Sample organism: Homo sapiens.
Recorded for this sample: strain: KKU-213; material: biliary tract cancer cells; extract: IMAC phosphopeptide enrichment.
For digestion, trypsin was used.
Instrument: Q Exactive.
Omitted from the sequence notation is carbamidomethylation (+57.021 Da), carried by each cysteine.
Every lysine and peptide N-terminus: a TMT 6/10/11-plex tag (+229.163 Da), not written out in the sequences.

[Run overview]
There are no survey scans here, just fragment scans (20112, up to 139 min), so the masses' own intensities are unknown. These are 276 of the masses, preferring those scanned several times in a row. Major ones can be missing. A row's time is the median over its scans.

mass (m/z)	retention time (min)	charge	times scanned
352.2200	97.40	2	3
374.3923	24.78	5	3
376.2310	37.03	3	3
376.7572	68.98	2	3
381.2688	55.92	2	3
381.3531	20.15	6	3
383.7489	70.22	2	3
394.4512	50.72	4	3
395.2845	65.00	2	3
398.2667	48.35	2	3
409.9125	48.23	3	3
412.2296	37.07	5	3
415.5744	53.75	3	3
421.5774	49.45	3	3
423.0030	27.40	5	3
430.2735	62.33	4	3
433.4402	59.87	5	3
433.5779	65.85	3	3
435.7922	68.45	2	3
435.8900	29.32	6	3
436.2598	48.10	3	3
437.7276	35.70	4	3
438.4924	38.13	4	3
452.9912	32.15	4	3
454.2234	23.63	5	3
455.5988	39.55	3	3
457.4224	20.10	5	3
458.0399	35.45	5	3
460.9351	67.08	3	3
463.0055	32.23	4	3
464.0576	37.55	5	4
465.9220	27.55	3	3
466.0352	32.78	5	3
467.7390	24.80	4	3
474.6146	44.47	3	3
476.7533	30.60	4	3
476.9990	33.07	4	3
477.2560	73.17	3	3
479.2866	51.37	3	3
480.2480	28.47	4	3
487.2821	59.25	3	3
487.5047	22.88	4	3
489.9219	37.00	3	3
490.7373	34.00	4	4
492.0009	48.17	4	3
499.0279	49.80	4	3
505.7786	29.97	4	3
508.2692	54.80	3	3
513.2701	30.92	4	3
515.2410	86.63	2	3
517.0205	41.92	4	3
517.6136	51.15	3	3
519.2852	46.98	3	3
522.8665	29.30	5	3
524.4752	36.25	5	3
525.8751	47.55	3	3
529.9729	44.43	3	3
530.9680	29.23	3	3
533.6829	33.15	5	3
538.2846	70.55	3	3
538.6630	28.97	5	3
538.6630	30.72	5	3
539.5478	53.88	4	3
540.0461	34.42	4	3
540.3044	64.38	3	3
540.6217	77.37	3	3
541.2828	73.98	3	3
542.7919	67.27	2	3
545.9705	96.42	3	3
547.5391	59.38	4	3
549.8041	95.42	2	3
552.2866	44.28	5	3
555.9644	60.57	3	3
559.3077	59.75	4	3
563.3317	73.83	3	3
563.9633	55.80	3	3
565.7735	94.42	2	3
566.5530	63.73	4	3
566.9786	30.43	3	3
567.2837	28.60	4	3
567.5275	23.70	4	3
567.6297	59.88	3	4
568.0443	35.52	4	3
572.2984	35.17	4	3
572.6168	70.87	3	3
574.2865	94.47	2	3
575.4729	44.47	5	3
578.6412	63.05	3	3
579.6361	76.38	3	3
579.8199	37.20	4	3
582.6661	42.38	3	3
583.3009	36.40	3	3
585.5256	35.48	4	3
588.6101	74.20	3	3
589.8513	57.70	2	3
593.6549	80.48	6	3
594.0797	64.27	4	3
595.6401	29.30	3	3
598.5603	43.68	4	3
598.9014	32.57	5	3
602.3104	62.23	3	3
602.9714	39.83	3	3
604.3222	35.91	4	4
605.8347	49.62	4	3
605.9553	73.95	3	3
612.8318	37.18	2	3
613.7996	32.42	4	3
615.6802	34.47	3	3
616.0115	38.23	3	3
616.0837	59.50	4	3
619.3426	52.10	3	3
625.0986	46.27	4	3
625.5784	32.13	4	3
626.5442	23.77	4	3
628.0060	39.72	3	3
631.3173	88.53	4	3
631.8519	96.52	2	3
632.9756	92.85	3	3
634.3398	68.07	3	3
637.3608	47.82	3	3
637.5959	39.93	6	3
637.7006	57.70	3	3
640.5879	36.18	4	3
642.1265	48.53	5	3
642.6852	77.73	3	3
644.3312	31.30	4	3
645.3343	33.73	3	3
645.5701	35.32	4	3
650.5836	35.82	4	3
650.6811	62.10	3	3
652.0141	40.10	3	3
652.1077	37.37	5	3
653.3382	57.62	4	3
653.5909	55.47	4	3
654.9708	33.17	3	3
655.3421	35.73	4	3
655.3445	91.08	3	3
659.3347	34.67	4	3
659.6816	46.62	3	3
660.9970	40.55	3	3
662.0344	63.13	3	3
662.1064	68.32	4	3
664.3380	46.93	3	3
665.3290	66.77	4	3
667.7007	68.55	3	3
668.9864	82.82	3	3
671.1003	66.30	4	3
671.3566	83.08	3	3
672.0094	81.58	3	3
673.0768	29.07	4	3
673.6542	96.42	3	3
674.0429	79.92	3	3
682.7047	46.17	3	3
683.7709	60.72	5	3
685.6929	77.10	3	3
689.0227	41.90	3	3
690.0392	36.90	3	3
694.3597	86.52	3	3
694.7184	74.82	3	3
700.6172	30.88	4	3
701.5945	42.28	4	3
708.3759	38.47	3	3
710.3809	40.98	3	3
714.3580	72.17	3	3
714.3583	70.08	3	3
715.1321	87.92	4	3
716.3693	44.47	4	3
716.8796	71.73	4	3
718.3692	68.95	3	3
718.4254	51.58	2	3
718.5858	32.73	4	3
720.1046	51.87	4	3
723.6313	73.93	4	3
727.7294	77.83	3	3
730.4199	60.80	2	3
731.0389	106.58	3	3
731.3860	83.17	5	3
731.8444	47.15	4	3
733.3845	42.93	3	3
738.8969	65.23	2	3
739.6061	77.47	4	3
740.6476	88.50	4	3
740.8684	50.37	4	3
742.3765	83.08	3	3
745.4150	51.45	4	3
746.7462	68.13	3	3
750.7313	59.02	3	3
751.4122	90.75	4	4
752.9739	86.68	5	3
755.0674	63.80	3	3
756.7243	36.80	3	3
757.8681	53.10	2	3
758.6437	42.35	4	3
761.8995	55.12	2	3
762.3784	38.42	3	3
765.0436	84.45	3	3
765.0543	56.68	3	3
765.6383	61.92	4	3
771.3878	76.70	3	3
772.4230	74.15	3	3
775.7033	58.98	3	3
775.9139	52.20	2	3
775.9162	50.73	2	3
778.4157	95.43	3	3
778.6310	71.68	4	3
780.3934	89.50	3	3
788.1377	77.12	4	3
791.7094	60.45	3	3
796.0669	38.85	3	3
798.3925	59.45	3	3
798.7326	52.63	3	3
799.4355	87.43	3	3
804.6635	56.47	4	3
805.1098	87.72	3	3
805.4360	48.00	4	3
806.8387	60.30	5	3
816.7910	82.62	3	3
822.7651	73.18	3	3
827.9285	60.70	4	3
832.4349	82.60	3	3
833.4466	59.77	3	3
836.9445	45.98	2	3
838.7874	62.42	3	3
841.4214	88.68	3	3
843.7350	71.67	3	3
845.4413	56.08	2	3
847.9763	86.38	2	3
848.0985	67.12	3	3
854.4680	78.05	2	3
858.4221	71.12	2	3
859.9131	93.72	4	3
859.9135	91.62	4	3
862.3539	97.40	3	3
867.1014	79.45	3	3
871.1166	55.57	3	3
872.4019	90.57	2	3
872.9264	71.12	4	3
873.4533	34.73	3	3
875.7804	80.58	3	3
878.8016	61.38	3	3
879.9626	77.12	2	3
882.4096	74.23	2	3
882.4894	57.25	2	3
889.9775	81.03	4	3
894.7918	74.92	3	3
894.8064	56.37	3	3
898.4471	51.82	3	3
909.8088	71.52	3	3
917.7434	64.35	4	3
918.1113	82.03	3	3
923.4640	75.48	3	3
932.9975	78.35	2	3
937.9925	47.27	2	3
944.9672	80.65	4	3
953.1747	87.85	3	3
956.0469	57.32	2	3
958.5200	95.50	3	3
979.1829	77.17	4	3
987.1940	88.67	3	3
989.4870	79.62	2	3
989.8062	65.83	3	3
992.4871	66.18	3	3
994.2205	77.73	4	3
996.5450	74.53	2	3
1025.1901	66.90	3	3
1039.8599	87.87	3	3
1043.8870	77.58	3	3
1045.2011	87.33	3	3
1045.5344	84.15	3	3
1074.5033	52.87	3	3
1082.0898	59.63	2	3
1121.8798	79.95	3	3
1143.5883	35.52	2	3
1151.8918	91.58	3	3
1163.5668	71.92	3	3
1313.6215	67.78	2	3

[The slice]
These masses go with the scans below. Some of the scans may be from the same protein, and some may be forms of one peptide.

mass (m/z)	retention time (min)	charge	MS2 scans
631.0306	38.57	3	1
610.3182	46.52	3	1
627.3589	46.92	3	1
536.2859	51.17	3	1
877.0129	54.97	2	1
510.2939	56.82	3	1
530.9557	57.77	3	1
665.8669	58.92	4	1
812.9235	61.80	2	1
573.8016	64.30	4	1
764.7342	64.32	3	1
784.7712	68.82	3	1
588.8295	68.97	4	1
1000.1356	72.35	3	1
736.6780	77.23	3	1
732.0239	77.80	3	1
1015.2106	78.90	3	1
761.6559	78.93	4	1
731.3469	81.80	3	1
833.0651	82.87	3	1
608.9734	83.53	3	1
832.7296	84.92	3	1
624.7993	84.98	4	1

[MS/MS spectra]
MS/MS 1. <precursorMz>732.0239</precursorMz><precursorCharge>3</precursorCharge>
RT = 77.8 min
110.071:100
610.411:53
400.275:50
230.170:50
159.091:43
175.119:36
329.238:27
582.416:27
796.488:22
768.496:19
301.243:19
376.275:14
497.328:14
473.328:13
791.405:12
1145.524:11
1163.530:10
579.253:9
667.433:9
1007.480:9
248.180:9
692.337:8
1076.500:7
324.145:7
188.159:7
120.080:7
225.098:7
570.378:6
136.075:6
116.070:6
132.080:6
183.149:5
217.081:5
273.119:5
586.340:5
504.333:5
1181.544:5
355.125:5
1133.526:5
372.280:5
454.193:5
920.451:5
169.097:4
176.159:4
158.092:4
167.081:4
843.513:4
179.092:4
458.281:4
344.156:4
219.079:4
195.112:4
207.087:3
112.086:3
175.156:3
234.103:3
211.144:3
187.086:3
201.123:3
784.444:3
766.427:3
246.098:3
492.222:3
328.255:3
Call: VAPLWHSS[Phospho]SEVISMADR
Assignment confidence: leaning, 65%
Not ruled out: VAPLWHS[Phospho]SSEVISMADR - doubtful, 30%
From: Signal-induced proliferation-associated 1-like protein 1 (SIPA1L1, O43166)
Labelled peaks for the leading candidate:
- y1, 175.119
- y4, 492.222
- y5, 579.253
- y6, 692.337
- y7, 791.405
- y8, 920.451
- y9, 1007.480
- b1, 329.238
- b2, 400.275
- b3, 497.328
- b4, 610.411
- b5, 796.488
- y1-NH3, 158.092
- y2-NH3, 273.119
- y3-NH3, 344.156
- y10-H3PO4, 1076.500
- y11-H3PO4, 1163.530
- a1, 301.243
- a2, 372.280
- a4, 582.416
- a5, 768.496
- int AP, 169.097
- int PL-CO, 183.149
- int IS, 201.123
- int HS-H2O, 207.087
- int PL, 211.144
- int SE, 217.081
- int SM, 219.079
- int HS, 225.098
- int WH, 324.145
- immonium H, 110.071
- immonium R-NH3, 112.086
- immonium W, 159.091
- whole tag, 230.170

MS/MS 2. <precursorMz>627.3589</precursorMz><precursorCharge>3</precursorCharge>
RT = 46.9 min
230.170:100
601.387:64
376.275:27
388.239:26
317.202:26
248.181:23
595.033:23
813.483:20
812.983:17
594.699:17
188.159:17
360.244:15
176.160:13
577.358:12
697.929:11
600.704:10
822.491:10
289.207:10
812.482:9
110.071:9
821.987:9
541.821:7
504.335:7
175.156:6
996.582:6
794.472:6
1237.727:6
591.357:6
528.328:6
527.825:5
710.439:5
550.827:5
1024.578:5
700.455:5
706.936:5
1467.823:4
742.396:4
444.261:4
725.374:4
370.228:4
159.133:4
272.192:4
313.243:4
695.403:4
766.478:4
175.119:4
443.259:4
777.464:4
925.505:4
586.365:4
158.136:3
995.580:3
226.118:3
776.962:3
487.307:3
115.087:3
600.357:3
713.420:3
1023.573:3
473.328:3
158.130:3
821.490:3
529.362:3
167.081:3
Call: SAPGGGS[Phospho]KVPQK
Assignment confidence: confident, 99%
From: Nucleophosmin (NPM1, P06748)
Labelled peaks:
- y1, 376.275
- y2, 504.335
- y3, 601.387
- y4, 700.455
- y5++, 529.362
- b1, 317.202
- b2, 388.239
- y2-NH3, 487.307
- y10-H3PO4++, 697.929
- b2-H2O, 370.228
- b7-H3PO4, 725.374
- b8-H3PO4++, 541.821
- b9-H3PO4++, 591.357
- a1, 289.207
- a2, 360.244
- prec-H3PO4+++, 594.699
- int APG, 226.118
- whole tag, 230.170
- prec-H3PO4+++ isotope, 595.033

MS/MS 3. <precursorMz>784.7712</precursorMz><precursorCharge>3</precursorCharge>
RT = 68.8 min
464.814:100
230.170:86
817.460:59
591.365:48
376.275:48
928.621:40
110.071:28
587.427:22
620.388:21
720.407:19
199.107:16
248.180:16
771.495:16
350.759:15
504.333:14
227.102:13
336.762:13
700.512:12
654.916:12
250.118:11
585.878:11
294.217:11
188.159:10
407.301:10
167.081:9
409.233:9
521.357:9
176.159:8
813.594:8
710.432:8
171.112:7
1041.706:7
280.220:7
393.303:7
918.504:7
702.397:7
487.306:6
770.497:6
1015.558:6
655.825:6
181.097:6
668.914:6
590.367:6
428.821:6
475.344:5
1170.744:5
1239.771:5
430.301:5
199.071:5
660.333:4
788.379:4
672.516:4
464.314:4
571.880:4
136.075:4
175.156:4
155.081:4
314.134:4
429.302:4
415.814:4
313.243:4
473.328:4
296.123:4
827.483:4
Call: KLIDLES[Phospho]PTPESQK
Assignment confidence: confident, 99%
From: Signal-induced proliferation-associated 1-like protein 1 (SIPA1L1, O43166)
Labelled peaks:
- y1, 376.275
- y2, 504.333
- y3, 591.365
- y4, 720.407
- y5, 817.460
- y5++, 409.233
- y6, 918.504
- y7, 1015.558
- b1, 587.427
- b1++, 294.217
- b2, 700.512
- b2++, 350.759
- b3, 813.594
- b3++, 407.301
- b4, 928.621
- b4++, 464.814
- b5, 1041.706
- b5++, 521.357
- b6, 1170.744
- b6++, 585.878
- y2-NH3, 487.306
- y4-H2O, 702.397
- b7-H3PO4, 1239.771
- b7-H3PO4++, 620.388
- b8-H3PO4++, 668.914
- a2, 672.516
- int PT-CO, 171.112
- int PT-H2O, 181.097
- int PT, 199.107
- int PE, 227.102
- int PES-H2O, 296.123
- int PES, 314.134
- whole tag, 230.170

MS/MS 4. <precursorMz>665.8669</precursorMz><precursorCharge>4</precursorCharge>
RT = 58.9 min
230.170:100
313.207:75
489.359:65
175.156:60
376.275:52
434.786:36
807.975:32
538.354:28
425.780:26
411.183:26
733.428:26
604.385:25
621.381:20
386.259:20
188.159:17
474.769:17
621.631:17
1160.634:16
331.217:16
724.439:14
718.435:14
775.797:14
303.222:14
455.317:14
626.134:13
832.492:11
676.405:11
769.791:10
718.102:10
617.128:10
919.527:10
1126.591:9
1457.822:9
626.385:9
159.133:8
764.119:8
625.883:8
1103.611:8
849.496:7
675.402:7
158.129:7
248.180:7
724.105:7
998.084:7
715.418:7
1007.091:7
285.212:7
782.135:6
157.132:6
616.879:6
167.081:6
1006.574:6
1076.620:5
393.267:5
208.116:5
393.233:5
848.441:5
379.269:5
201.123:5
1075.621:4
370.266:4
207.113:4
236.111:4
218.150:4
Call: T[Phospho]PKT[Phospho]PKGPSSVEDIK
Assignment confidence: confident, 99%
From: Nucleophosmin (NPM1, P06748)
Labelled peaks:
- y1, 376.275
- y2, 489.359
- y3, 604.385
- y4, 733.428
- y5, 832.492
- y6, 919.527
- y8, 1103.611
- y9, 1160.634
- y11++, 807.975
- b1, 411.183
- y4-H2O, 715.418
- y12-H3PO4++, 849.496
- b4-H3PO4++, 474.769
- whole tag, 230.170

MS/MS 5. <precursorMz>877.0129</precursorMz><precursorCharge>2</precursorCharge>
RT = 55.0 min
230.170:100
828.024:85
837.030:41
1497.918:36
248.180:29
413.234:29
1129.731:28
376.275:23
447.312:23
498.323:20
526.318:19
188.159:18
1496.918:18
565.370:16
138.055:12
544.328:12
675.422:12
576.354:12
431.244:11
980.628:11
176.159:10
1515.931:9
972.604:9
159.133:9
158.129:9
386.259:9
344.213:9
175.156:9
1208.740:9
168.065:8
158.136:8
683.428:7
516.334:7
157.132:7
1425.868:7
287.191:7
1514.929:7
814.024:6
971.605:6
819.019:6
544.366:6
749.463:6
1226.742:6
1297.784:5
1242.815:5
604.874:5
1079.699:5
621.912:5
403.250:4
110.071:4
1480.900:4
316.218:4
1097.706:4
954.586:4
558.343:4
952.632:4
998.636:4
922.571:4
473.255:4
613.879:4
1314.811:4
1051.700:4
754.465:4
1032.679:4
Call: GGS[Phospho]LPKVEAK
Assignment confidence: confident, 99%
From: Nucleophosmin (NPM1, P06748)
Labelled peaks:
- y1, 376.275
- y2, 447.312
- y3, 576.354
- y4, 675.422
- y5, 1032.679
- y6, 1129.731
- y6++, 565.370
- y7, 1242.815
- y7++, 621.912
- b1, 287.191
- b2, 344.213
- y3-H2O, 558.343
- b3-H3PO4, 413.234
- b4-H3PO4, 526.318
- b6-H3PO4, 980.628
- b7-H3PO4, 1079.699
- b8-H3PO4, 1208.740
- b8-H3PO4++, 604.874
- a2, 316.218
- prec-H3PO4++, 828.024
- int PKVE, 683.428
- int PKVEA, 754.465
- whole tag, 230.170

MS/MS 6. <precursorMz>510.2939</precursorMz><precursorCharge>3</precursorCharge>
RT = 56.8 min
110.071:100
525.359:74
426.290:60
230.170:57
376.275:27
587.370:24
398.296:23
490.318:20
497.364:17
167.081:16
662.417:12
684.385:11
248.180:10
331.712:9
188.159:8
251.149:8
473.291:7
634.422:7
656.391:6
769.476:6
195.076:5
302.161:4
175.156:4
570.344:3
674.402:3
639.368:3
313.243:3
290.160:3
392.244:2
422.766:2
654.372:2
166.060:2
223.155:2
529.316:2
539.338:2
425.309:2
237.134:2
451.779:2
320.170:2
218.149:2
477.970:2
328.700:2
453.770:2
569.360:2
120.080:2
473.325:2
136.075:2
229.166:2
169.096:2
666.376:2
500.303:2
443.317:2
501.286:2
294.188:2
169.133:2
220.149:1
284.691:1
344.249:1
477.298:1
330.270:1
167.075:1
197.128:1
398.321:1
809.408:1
Call: PVVHLS[Phospho]PNK
Assignment confidence: confident, 99%
From: Signal-induced proliferation-associated 1-like protein 1 (SIPA1L1, O43166)
Labelled peaks:
- y1, 376.275
- y2, 490.318
- y3, 587.370
- y3++, 294.188
- b2, 426.290
- b3, 525.359
- b4, 662.417
- b4++, 331.712
- y2-NH3, 473.291
- y3-H2O, 569.360
- y3-NH3, 570.344
- y4-H3PO4, 656.391
- y4-H3PO4++, 328.700
- y5-H3PO4, 769.476
- y6-H3PO4++, 453.770
- b6-H3PO4++, 422.766
- a2, 398.296
- a3, 497.364
- a4, 634.422
- int HL-CO, 223.155
- int VH, 237.134
- int HL, 251.149
- immonium H, 110.071
- whole tag, 230.170

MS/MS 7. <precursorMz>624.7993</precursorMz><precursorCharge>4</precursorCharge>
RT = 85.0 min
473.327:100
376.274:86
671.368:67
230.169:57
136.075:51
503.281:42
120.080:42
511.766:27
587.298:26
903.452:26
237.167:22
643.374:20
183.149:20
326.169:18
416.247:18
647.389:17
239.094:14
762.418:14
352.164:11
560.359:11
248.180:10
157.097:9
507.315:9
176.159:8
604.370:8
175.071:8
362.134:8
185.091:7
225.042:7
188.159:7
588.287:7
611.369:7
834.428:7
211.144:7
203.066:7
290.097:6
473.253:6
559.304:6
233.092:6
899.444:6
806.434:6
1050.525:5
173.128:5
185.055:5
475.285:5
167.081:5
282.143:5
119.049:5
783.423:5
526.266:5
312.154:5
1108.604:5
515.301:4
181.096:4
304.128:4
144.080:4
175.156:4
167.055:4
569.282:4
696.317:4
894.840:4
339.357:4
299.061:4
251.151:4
Call: WSPAYS[Phospho]FSSDSPLDSSPK
Assignment confidence: tentative, 55%
Not ruled out: WSPAYSFSSDS[Phospho]PLDSSPK - doubtful, 25%; WSPAYSFS[Phospho]SDSPLDSSPK - doubtful, 10%; WSPAYSFSS[Phospho]DSPLDSSPK - doubtful, 5%
From: Diacylglycerol lipase-beta (DAGLB, Q8NCG7)
Labelled peaks for the leading candidate:
- y1, 376.274
- y2, 473.327
- y2++, 237.167
- y3, 560.359
- y4, 647.389
- y5, 762.418
- b1, 416.247
- b2, 503.281
- b4, 671.368
- b5, 834.428
- b6-H3PO4, 903.452
- b7-H3PO4, 1050.525
- a2, 475.285
- a4, 643.374
- a5, 806.434
- int SP-CO, 157.097
- int SP-H2O, 167.081
- int SS, 175.071
- int PL-CO, 183.149
- int SD-H2O, 185.055
- int SP, 185.091
- int SD, 203.066
- int PL, 211.144
- int SSD, 290.097
- int PLD, 326.169
- immonium F, 120.080
- immonium Y, 136.075
- whole tag, 230.169

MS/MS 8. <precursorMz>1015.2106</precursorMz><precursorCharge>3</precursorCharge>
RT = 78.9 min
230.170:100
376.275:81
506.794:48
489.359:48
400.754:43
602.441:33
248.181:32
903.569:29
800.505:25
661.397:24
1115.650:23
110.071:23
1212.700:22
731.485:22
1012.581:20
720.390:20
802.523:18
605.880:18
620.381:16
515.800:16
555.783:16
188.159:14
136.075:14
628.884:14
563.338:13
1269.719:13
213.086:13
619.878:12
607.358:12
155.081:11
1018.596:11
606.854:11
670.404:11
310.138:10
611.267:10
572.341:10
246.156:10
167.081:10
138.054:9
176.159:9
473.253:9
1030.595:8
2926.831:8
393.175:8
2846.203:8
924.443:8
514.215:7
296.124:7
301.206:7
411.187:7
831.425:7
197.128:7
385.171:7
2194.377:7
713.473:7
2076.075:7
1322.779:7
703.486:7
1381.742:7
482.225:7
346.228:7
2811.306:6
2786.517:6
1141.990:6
Call: GSKS[Phospho]PDLLM[Oxidation]YQGPPDTAEIIK
Assignment confidence: fairly confident, 95%
From: Alpha-ketoglutarate dehydrogenase component 4 (KGD4, P82909)
Labelled peaks:
- y1, 376.275
- y2, 489.359
- y3, 602.441
- y5, 802.523
- y6, 903.569
- y7, 1018.596
- y8, 1115.650
- y9, 1212.700
- y9++, 606.854
- y10, 1269.719
- b3, 731.485
- b6++, 555.783
- b3-H2O, 713.473
- b4-H3PO4, 800.505
- b4-H3PO4++, 400.754
- b6-H3PO4, 1012.581
- b6-H3PO4++, 506.794
- b7-H3PO4++, 563.338
- b8-H3PO4++, 619.878
- a2, 346.228
- a3, 703.486
- int GP, 155.081
- int PD, 213.086
- int PPD, 310.138
- int PDTA, 385.171
- int PPDT, 411.187
- int PPDTA, 482.225
- int PDTAE, 514.215
- int PPDTAE, 611.267
- immonium Y, 136.075
- whole tag, 230.170
- y9++ isotope, 607.358
- b8-H3PO4++ isotope, 620.381

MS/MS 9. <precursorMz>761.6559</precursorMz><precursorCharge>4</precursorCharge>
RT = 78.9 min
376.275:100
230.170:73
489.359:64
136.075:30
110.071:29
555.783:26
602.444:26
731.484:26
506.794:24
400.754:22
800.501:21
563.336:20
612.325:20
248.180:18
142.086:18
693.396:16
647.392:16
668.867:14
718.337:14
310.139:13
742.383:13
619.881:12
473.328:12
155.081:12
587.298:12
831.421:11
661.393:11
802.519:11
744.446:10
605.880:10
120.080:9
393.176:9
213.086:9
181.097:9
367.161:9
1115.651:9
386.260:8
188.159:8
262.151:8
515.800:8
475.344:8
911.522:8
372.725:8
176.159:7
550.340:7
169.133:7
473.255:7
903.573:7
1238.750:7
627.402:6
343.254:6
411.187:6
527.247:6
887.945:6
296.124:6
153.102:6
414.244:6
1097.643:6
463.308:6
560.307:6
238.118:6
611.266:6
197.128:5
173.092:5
The same neutral mass as scan 8, at another charge and at about the same time. Shared peaks include that scan's b3, b6++, y1, y2, y3, y5, y6 and y8.
Call: GSKS[Phospho]PDLLM[Oxidation]YQGPPDTAEIIK
Assignment confidence: fairly confident, 90%
Not ruled out: GS[Phospho]KSPDLLM[Oxidation]YQGPPDTAEIIK - doubtful, 10%
From: Alpha-ketoglutarate dehydrogenase component 4 (KGD4, P82909)
Labelled peaks for the leading candidate:
- y1, 376.275
- y2, 489.359
- y3, 602.444
- y5, 802.519
- y6, 903.573
- y8, 1115.651
- b3, 731.484
- b6++, 555.783
- b7++, 612.325
- b8++, 668.867
- b9++, 742.383
- b11++, 887.945
- y8-H2O, 1097.643
- b4-H3PO4, 800.501
- b4-H3PO4++, 400.754
- b6-H3PO4++, 506.794
- b7-H3PO4++, 563.336
- b8-H3PO4, 1238.750
- b8-H3PO4++, 619.881
- b9-H3PO4++, 693.396
- int GP, 155.081
- int TA, 173.092
- int PD, 213.086
- int PPD, 310.139
- int GPPD, 367.161
- int PPDT, 411.187
- int PPDTAE, 611.266
- immonium Y, 136.075
- whole tag, 230.170

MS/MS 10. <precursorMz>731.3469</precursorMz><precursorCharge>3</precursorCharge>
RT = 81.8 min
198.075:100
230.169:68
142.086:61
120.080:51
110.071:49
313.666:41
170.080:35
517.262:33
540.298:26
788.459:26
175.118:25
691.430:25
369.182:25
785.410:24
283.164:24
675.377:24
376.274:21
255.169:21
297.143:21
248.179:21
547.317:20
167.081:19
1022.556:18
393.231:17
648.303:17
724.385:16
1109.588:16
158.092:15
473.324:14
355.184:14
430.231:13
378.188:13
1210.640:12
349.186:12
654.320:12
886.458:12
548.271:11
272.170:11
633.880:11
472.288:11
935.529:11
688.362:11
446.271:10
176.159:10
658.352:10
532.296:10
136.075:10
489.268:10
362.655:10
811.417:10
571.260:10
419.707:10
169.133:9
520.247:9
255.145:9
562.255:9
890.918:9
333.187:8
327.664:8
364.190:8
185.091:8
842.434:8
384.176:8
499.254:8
Call: MS[Phospho]SHTETSSFLQTLTGR
Assignment confidence: leaning, 80%
Not ruled out: MSS[Phospho]HTETSSFLQTLTGR - doubtful, 15%
From: Dedicator of cytokinesis protein 7 (DOCK7, Q96N67)
Labelled peaks for the leading candidate:
- y1, 175.118
- y3, 333.187
- y4, 446.271
- y5, 547.317
- y6, 675.377
- y7, 788.459
- y8, 935.529
- y9, 1022.556
- y10, 1109.588
- y11, 1210.640
- y1-NH3, 158.092
- y6-NH3, 658.352
- b2-H3PO4, 430.231
- b3-H3PO4, 517.262
- b4-H3PO4, 654.320
- b4-H3PO4++, 327.664
- b5-H3PO4++, 378.188
- immonium H, 110.071
- immonium F, 120.080
- whole tag, 230.169

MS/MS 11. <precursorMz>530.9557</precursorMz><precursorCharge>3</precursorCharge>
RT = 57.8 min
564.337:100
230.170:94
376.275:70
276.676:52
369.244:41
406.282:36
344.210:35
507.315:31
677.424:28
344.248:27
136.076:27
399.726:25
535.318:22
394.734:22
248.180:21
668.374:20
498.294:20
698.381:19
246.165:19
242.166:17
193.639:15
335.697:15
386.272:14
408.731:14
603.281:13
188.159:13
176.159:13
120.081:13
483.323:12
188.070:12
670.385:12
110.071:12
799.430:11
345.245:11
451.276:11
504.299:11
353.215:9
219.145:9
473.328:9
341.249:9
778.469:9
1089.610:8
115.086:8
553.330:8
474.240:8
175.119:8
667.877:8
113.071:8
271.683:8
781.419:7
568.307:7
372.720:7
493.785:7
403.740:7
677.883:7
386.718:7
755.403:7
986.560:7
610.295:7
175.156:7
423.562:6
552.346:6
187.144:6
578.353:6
Call: RPS[Phospho]YTLGMK
Assignment confidence: confident, 98%
From: Signal-induced proliferation-associated 1-like protein 1 (SIPA1L1, O43166)
Labelled peaks:
- y1, 376.275
- y2, 507.315
- y3, 564.337
- y4, 677.424
- y5, 778.469
- b1, 386.272
- b1++, 193.639
- b2, 483.323
- b2++, 242.166
- b3-H3PO4, 552.346
- b3-H3PO4++, 276.676
- b5-H3PO4++, 408.731
- b7-H3PO4, 986.560
- b7-H3PO4++, 493.785
- prec-H3PO4+++, 498.294
- immonium Y, 136.076
- whole tag, 230.170

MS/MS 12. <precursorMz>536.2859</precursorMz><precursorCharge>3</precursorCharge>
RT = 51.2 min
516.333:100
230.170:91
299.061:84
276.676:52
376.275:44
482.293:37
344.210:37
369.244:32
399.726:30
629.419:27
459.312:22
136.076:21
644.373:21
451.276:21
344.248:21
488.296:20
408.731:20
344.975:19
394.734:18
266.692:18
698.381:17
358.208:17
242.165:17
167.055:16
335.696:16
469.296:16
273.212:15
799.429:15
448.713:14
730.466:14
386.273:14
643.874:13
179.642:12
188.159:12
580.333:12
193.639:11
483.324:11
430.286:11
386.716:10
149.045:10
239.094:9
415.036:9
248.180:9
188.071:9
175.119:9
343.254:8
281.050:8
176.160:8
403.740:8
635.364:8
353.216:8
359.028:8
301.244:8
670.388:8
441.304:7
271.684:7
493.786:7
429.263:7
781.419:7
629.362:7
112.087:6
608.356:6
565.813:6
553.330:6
Compared with scan 11, the neutral mass is about 15.99 Da heavier. Recurring here: that scan's b1, b1++, b2, b2++ and y1. Moved by the same mass: scan 11's y3 to 580.333.
Call: RPS[Phospho]YTLGM[Oxidation]K
Assignment confidence: fairly confident, 95%
From: Signal-induced proliferation-associated 1-like protein 1 (SIPA1L1, O43166)
Labelled peaks:
- y1, 376.275
- y3, 580.333
- b1, 386.273
- b1++, 193.639
- b2, 483.324
- b2++, 242.165
- y2-CH4SO, 459.312
- y3-CH4SO, 516.333
- y4-CH4SO, 629.419
- y5-CH4SO, 730.466
- b3-H3PO4++, 276.676
- b4-H3PO4++, 358.208
- b5-H3PO4++, 408.731
- b5-H2O++, 448.713
- b7-H3PO4++, 493.786
- immonium R-NH3, 112.087
- immonium Y, 136.076
- whole tag, 230.170

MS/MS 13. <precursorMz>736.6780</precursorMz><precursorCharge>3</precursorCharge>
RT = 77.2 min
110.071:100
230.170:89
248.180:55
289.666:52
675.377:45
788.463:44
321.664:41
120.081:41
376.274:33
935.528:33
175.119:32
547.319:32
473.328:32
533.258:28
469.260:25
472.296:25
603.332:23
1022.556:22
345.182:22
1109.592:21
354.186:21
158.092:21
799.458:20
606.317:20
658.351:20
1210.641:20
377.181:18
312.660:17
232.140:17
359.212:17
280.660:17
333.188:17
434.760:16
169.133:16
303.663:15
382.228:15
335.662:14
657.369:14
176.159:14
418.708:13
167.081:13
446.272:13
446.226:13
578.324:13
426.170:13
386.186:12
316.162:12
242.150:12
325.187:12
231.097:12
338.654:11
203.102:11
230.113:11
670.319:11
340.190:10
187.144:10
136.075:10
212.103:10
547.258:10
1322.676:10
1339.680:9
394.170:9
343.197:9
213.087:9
Call: M[Oxidation]S[Phospho]SHTETSSFLQTLTGR
Assignment confidence: leaning, 70%
Not ruled out: M[Oxidation]SS[Phospho]HTETSSFLQTLTGR - doubtful, 30%
From: Dedicator of cytokinesis protein 7 (DOCK7, Q96N67)
Labelled peaks for the leading candidate:
- y1, 175.119
- y2, 232.140
- y3, 333.188
- y4, 446.272
- y5, 547.319
- y6, 675.377
- y7, 788.463
- y8, 935.528
- y9, 1022.556
- y10, 1109.592
- y11, 1210.641
- y12, 1339.680
- y1-NH3, 158.092
- y3-NH3, 316.162
- y6-H2O, 657.369
- y6-NH3, 658.351
- b2-H3PO4, 446.226
- b3-H3PO4, 533.258
- b4-H3PO4, 670.319
- b4-H3PO4++, 335.662
- b5-H3PO4++, 386.186
- b5-H2O++, 426.170
- int TE-CO, 203.102
- int QT-H2O, 212.103
- int TE-H2O, 213.087
- int QT, 230.113
- int TE, 231.097
- int LQ, 242.150
- int LQT-H2O, 325.187
- int LQT, 343.197
- immonium H, 110.071
- immonium F, 120.081
- whole tag, 230.170

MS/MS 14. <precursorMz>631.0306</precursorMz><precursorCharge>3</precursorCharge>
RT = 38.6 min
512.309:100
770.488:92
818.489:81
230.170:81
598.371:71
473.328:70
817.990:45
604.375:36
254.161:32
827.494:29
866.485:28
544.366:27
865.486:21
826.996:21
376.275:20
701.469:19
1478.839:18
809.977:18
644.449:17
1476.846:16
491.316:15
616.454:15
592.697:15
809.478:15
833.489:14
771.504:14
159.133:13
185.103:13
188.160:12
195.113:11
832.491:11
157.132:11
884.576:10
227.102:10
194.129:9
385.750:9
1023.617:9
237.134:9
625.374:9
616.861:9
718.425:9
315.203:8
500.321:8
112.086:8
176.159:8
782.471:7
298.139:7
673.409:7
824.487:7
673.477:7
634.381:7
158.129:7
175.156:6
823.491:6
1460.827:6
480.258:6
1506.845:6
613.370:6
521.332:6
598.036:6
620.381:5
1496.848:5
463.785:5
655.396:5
Call: no peptide assigned

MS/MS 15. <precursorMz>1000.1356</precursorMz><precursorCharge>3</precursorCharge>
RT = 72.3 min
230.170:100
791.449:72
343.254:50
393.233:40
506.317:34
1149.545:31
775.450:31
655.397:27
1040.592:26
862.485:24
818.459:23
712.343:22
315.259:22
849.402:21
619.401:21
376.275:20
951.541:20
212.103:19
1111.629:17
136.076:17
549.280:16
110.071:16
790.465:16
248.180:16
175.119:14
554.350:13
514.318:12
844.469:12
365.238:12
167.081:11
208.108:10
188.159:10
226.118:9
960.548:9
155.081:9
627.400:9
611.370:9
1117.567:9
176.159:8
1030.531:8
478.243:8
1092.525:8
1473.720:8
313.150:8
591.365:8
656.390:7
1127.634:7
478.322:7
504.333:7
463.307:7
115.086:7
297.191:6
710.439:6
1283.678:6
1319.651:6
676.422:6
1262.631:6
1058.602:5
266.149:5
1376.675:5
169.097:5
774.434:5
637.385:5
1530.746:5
Call: LPNTYPN[Deamidated]S[Phospho]SSPGPGGLGGSVHYATMAR
Assignment confidence: tentative, 60%
Not ruled out: LPNTYPNSSS[Phospho]PGPGGLGGSVHYATMAR as its M+1 isotope - doubtful, 10%; LPNTYPNS[Phospho]SSPGPGGLGGSVHYATMAR as its M+1 isotope - doubtful, 10%; LPNTYPNSS[Phospho]SPGPGGLGGSVHYATMAR as its M+1 isotope - doubtful, 5%
From: Dedicator of cytokinesis protein 7 (DOCK7, Q96N67)
Labelled peaks for the leading candidate:
- y1, 175.119
- y4, 478.243
- y5, 549.280
- y6, 712.343
- y7, 849.402
- y10, 1092.525
- y11, 1149.545
- y12, 1262.631
- y13, 1319.651
- y14, 1376.675
- y15, 1473.720
- y16, 1530.746
- b1, 343.254
- b3, 554.350
- b4, 655.397
- b5, 818.459
- b7, 1030.531
- b4-H2O, 637.385
- a1, 315.259
- a4, 627.400
- a5, 790.465
- int GPG, 212.103
- int PNT, 313.150
- immonium H, 110.071
- immonium Y, 136.076
- whole tag, 230.170

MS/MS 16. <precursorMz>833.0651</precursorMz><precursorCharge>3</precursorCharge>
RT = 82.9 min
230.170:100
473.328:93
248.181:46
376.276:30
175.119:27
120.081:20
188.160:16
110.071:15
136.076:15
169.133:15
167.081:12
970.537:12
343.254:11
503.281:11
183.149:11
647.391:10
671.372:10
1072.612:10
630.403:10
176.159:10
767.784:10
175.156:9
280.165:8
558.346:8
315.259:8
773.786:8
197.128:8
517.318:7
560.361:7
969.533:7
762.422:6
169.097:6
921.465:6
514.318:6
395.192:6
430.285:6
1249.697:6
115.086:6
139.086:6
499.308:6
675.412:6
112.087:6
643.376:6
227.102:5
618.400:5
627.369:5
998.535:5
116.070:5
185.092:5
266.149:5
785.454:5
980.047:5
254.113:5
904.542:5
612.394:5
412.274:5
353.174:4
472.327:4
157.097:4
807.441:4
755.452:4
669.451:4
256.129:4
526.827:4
Call: WSPAYSFSSDS[Phospho]PLDSSPK as its M+1 isotope
Assignment confidence: tentative, 50%
Not ruled out: WSPAYSFS[Phospho]SDSPLDSSPK as its M+1 isotope - doubtful, 15%; WSPAYSFSS[Phospho]DSPLDSSPK as its M+1 isotope - doubtful, 10%; WSPAY[Phospho]SFSSDSPLDSSPK as its M+1 isotope - doubtful, 10%
From: Diacylglycerol lipase-beta (DAGLB, Q8NCG7)
Labelled peaks for the leading candidate:
- y1, 376.276
- y2, 473.328
- y3, 560.361
- y4, 647.391
- y5, 762.422
- b2, 503.281
- b4, 671.372
- b6, 921.465
- a4, 643.376
- int SPA, 256.129
- immonium F, 120.081
- immonium Y, 136.076
- whole tag, 230.170

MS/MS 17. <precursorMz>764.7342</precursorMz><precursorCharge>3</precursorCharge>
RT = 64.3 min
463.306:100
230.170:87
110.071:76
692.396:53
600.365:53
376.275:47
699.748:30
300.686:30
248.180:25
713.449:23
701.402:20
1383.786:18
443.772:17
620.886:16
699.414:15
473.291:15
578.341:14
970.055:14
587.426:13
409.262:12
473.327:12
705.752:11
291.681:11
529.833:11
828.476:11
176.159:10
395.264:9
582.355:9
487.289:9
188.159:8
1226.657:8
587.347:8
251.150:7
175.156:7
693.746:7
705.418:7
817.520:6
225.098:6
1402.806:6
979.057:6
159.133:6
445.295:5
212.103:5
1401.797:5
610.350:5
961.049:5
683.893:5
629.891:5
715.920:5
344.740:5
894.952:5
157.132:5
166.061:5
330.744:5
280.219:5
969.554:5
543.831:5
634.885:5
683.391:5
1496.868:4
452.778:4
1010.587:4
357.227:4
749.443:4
Call: KTES[Phospho]SLS[Phospho]LDIHSK
Assignment confidence: leaning, 80%
Not ruled out: KTESS[Phospho]LS[Phospho]LDIHSK - doubtful, 20%
From: Signal-induced proliferation-associated 1-like protein 1 (SIPA1L1, O43166)
Labelled peaks for the leading candidate:
- y1, 376.275
- y2, 463.306
- y3, 600.365
- y3++, 300.686
- y4, 713.449
- y4++, 357.227
- y5, 828.476
- b1, 587.426
- b2++, 344.740
- b3, 817.520
- b3++, 409.262
- y2-H2O, 445.295
- y3-H2O, 582.355
- y3-H2O++, 291.681
- y7-H3PO4, 1010.587
- b4-H3PO4++, 443.772
- b5-H3PO4++, 487.289
- b6-H3PO4++, 543.831
- int HS, 225.098
- int IH, 251.150
- immonium H, 110.071
- whole tag, 230.170

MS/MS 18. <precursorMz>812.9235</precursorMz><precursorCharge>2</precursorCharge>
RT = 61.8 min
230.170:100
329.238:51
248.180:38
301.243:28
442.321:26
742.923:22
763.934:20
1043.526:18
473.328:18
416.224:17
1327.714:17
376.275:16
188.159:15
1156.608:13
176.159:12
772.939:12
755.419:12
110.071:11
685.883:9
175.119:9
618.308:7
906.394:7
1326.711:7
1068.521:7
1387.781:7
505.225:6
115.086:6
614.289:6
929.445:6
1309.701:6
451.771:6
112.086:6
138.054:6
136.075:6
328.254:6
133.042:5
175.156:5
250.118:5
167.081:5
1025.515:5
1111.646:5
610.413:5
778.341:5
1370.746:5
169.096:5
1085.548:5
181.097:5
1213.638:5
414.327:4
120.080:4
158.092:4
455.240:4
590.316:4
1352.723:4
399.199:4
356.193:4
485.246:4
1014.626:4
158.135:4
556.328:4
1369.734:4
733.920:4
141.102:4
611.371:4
Call: VLPAFRES[Phospho]PSGR
Assignment confidence: confident, 99%
From: Signal-induced proliferation-associated 1-like protein 1 (SIPA1L1, O43166)
Labelled peaks:
- y1, 175.119
- y4, 416.224
- b1, 329.238
- b2, 442.321
- b4, 610.413
- y1-NH3, 158.092
- y4-NH3, 399.199
- y5-H3PO4, 485.246
- y6-H3PO4, 614.289
- y10-H3PO4, 1085.548
- b8-H3PO4, 1111.646
- b8-H3PO4++, 556.328
- a1, 301.243
- a2, 414.327
- prec-H3PO4++, 763.934
- immonium R-NH3, 112.086
- immonium F, 120.080
- whole tag, 230.170

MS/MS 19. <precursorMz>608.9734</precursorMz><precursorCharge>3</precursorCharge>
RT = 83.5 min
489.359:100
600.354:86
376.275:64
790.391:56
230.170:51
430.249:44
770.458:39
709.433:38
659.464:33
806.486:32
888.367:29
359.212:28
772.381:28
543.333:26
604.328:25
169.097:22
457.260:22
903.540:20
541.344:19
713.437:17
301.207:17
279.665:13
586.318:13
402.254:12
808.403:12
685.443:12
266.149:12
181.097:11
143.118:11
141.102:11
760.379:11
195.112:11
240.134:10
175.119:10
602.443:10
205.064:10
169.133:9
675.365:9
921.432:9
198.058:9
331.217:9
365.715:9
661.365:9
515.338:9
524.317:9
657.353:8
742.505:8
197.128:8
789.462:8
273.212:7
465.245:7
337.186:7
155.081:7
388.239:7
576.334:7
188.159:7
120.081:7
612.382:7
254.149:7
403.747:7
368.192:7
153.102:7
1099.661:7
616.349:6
Call: ASS[Phospho]FADMM[Oxidation]GILK
Assignment confidence: fairly confident, 95%
From: Mitochondrial fission regulator 1-like (MTFR1L, Q9H019)
Labelled peaks:
- y1, 376.275
- y2, 489.359
- y3, 602.443
- y4, 659.464
- b1, 301.207
- b2, 388.239
- b6, 888.367
- y5-CH4SO, 742.505
- b3-H3PO4, 457.260
- b4-H3PO4, 604.328
- b5-H3PO4, 675.365
- b6-H3PO4, 790.391
- b7-H3PO4, 921.432
- a1, 273.212
- immonium F, 120.081
- whole tag, 230.170

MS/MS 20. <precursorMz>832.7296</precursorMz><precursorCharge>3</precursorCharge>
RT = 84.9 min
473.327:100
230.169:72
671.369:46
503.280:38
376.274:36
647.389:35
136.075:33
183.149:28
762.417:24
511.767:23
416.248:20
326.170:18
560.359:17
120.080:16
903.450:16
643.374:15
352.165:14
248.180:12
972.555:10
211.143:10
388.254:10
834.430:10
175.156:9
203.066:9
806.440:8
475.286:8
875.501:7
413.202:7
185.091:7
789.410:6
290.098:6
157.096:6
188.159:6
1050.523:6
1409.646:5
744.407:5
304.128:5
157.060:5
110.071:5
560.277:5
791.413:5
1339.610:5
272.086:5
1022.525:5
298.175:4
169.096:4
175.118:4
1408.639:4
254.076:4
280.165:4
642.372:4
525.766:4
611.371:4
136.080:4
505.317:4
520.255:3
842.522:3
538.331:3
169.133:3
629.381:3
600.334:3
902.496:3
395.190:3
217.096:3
Call: WSPAYS[Phospho]FSSDSPLDSSPK
Assignment confidence: fairly confident, 90%
From: Diacylglycerol lipase-beta (DAGLB, Q8NCG7)
Labelled peaks:
- y1, 376.274
- y2, 473.327
- y3, 560.359
- y4, 647.389
- y5, 762.417
- y6, 875.501
- y7, 972.555
- b1, 416.248
- b2, 503.280
- b3, 600.334
- b4, 671.369
- b5, 834.430
- y4-H2O, 629.381
- y5-H2O, 744.407
- b6-H3PO4, 903.450
- b7-H3PO4, 1050.523
- b10-H3PO4, 1339.610
- a1, 388.254
- a2, 475.286
- a4, 643.374
- a5, 806.440
- int SP-CO, 157.096
- int PA, 169.096
- int PL-CO, 183.149
- int SP, 185.091
- int SD, 203.066
- int PL, 211.143
- int SSD-H2O, 272.086
- int SPL-H2O, 280.165
- int SSD, 290.098
- int SPL, 298.175
- int PLD, 326.170
- int DSPL, 413.202
- immonium F, 120.080
- immonium Y, 136.075
- whole tag, 230.169

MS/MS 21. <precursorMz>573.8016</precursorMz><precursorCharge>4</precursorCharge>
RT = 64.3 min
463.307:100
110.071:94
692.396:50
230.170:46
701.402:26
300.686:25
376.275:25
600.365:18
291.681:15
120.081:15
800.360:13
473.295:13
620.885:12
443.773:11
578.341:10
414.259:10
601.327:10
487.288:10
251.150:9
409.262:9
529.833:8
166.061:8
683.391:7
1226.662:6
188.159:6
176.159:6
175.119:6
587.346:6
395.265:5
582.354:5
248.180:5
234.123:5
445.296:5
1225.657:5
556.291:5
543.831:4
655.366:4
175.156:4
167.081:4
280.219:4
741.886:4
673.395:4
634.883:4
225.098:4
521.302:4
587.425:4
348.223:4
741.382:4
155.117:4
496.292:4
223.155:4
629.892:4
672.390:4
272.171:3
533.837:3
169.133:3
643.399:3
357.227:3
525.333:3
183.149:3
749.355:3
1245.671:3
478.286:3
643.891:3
Call: KTES[Phospho]SLS[Phospho]LDIHSK
Assignment confidence: leaning, 80%
Not ruled out: KTESS[Phospho]LS[Phospho]LDIHSK - doubtful, 5%; KT[Phospho]ESSLS[Phospho]LDIHSK - doubtful, 5%
From: Signal-induced proliferation-associated 1-like protein 1 (SIPA1L1, O43166)
Labelled peaks for the leading candidate:
- y1, 376.275
- y2, 463.307
- y3, 600.365
- y3++, 300.686
- y4++, 357.227
- b1, 587.425
- b3++, 409.262
- y2-H2O, 445.296
- y2-H2O++, 223.155
- y3-H2O, 582.354
- y3-H2O++, 291.681
- y4-H2O++, 348.223
- b4-H3PO4++, 443.773
- b5-H3PO4++, 487.288
- b6-H3PO4++, 543.831
- b9-H3PO4++, 741.382
- int HS, 225.098
- int IH, 251.150
- immonium H, 110.071
- whole tag, 230.170
- b9-H3PO4++ isotope, 741.886

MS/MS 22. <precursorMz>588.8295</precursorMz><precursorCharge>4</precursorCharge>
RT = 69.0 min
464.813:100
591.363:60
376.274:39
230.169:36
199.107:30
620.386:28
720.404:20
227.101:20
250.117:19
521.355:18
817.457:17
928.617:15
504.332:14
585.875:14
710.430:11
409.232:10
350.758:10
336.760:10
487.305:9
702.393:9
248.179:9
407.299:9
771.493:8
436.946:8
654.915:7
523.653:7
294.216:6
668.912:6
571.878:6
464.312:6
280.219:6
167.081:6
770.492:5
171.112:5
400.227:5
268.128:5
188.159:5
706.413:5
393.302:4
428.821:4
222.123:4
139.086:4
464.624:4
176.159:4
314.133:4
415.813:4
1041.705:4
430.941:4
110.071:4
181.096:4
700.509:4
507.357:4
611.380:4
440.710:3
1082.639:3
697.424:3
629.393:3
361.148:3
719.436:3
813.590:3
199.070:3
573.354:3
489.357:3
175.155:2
The same neutral mass as scan 3, in a different charge state and at about the same time. The peaks in common include scan 3's b5++, b6++, y1, y2, y3, y4, y5 and y5++.
Call: KLIDLES[Phospho]PTPESQK
Assignment confidence: confident, 98%
From: Signal-induced proliferation-associated 1-like protein 1 (SIPA1L1, O43166)
Labelled peaks:
- y1, 376.274
- y2, 504.332
- y3, 591.363
- y4, 720.404
- y5, 817.457
- y5++, 409.232
- b1++, 294.216
- b2, 700.509
- b2++, 350.758
- b3, 813.590
- b3++, 407.299
- b4, 928.617
- b4++, 464.813
- b5, 1041.705
- b5++, 521.355
- b6++, 585.875
- y2-NH3, 487.305
- y3-H2O, 573.354
- y4-H2O, 702.393
- y5-H2O++, 400.227
- b7-H3PO4++, 620.386
- b8-H3PO4++, 668.912
- b9-H3PO4++, 719.436
- int PT-CO, 171.112
- int PT-H2O, 181.096
- int PT, 199.107
- int PE, 227.101
- int PES, 314.133
- whole tag, 230.169

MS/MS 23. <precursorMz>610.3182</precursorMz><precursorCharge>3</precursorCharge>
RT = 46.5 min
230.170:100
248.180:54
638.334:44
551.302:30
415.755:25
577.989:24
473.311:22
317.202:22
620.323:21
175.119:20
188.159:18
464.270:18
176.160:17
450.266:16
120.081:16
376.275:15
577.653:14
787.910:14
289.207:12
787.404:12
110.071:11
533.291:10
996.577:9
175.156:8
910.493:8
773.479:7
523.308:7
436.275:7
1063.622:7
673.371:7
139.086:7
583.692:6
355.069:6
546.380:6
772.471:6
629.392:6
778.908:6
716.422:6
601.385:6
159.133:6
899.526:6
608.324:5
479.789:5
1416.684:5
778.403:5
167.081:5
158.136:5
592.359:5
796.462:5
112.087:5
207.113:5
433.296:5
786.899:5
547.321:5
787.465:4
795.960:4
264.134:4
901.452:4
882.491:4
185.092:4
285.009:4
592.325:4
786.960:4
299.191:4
Call: SFSSPPS[Phospho]PSNKR
Assignment confidence: confident, 99%
From: Uncharacterized protein C6orf132 (C6orf132, Q5T0Z8)
Labelled peaks:
- y1, 175.119
- y5++, 415.755
- b1, 317.202
- b2, 464.270
- b3, 551.302
- b4, 638.334
- y3-NH3, 629.392
- y4-NH3, 716.422
- y6-H3PO4, 899.526
- y6-H3PO4++, 450.266
- y7-H3PO4, 996.577
- y8-H3PO4++, 547.321
- b3-H2O, 533.291
- b4-H2O, 620.323
- a1, 289.207
- a2, 436.275
- a3, 523.308
- prec-H3PO4+++, 577.653
- immonium R-NH3, 112.087
- immonium F, 120.081
- whole tag, 230.170
- prec-H3PO4+++ isotope, 577.989

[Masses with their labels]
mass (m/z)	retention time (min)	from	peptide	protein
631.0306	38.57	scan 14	no label	-
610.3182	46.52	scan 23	SFSSPPS[Phospho]PSNKR	C6orf132
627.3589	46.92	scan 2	SAPGGGS[Phospho]KVPQK	NPM1
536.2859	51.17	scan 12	RPS[Phospho]YTLGM[Oxidation]K	SIPA1L1
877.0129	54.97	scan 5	GGS[Phospho]LPKVEAK	NPM1
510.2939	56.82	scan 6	PVVHLS[Phospho]PNK	SIPA1L1
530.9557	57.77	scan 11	RPS[Phospho]YTLGMK	SIPA1L1
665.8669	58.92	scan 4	T[Phospho]PKT[Phospho]PKGPSSVEDIK	NPM1
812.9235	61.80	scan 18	VLPAFRES[Phospho]PSGR	SIPA1L1
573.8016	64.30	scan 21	KTES[Phospho]SLS[Phospho]LDIHSK (site uncertain)	SIPA1L1
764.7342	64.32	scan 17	KTES[Phospho]SLS[Phospho]LDIHSK (site uncertain)	SIPA1L1
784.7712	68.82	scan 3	KLIDLES[Phospho]PTPESQK	SIPA1L1
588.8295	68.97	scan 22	KLIDLES[Phospho]PTPESQK	SIPA1L1
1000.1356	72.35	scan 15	LPNTYPN[Deamidated]S[Phospho]SSPGPGGLGGSVHYATMAR (modification uncertain)	DOCK7
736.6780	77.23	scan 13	M[Oxidation]S[Phospho]SHTETSSFLQTLTGR (site uncertain)	DOCK7
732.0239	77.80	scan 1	VAPLWHSS[Phospho]SEVISMADR (site uncertain)	SIPA1L1
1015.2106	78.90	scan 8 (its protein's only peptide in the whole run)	GSKS[Phospho]PDLLM[Oxidation]YQGPPDTAEIIK	KGD4 (rests on one peptide)
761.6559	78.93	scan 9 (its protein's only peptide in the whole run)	GSKS[Phospho]PDLLM[Oxidation]YQGPPDTAEIIK (site uncertain)	KGD4 (rests on one peptide)
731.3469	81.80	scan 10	MS[Phospho]SHTETSSFLQTLTGR (site uncertain)	DOCK7
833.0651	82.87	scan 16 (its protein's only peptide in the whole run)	WSPAYSFSSDS[Phospho]PLDSSPK as its M+1 isotope (site uncertain)	DAGLB (rests on one peptide)
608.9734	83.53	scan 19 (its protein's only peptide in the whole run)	ASS[Phospho]FADMM[Oxidation]GILK	MTFR1L (rests on one peptide)
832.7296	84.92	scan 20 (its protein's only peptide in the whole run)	WSPAYS[Phospho]FSSDSPLDSSPK	DAGLB (rests on one peptide)
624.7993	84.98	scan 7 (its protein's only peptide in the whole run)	WSPAYS[Phospho]FSSDSPLDSSPK (site uncertain)	DAGLB (rests on one peptide)

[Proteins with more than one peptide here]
- Scans 1, 3, 6, 11, 12, 17, 18, 21 and 22: 6 peptides of Signal-induced proliferation-associated 1-like protein 1 (SIPA1L1, O43166). These scans cover residues 1248-1259, 1265-1273, 1359-1375, 1387-1399, 1543-1556 and 1630-1638 of its 1804 residues.
- Scans 2, 4 and 5: 3 peptides of Nucleophosmin (NPM1, P06748). These scans cover residues 143-154, 234-248 and 258-267 of its 294 residues.
- Scans 10, 13 and 15: 2 peptides of Dedicator of cytokinesis protein 7 (DOCK7, Q96N67). These scans cover residues 855-881 and 962-978 of its 2140 residues.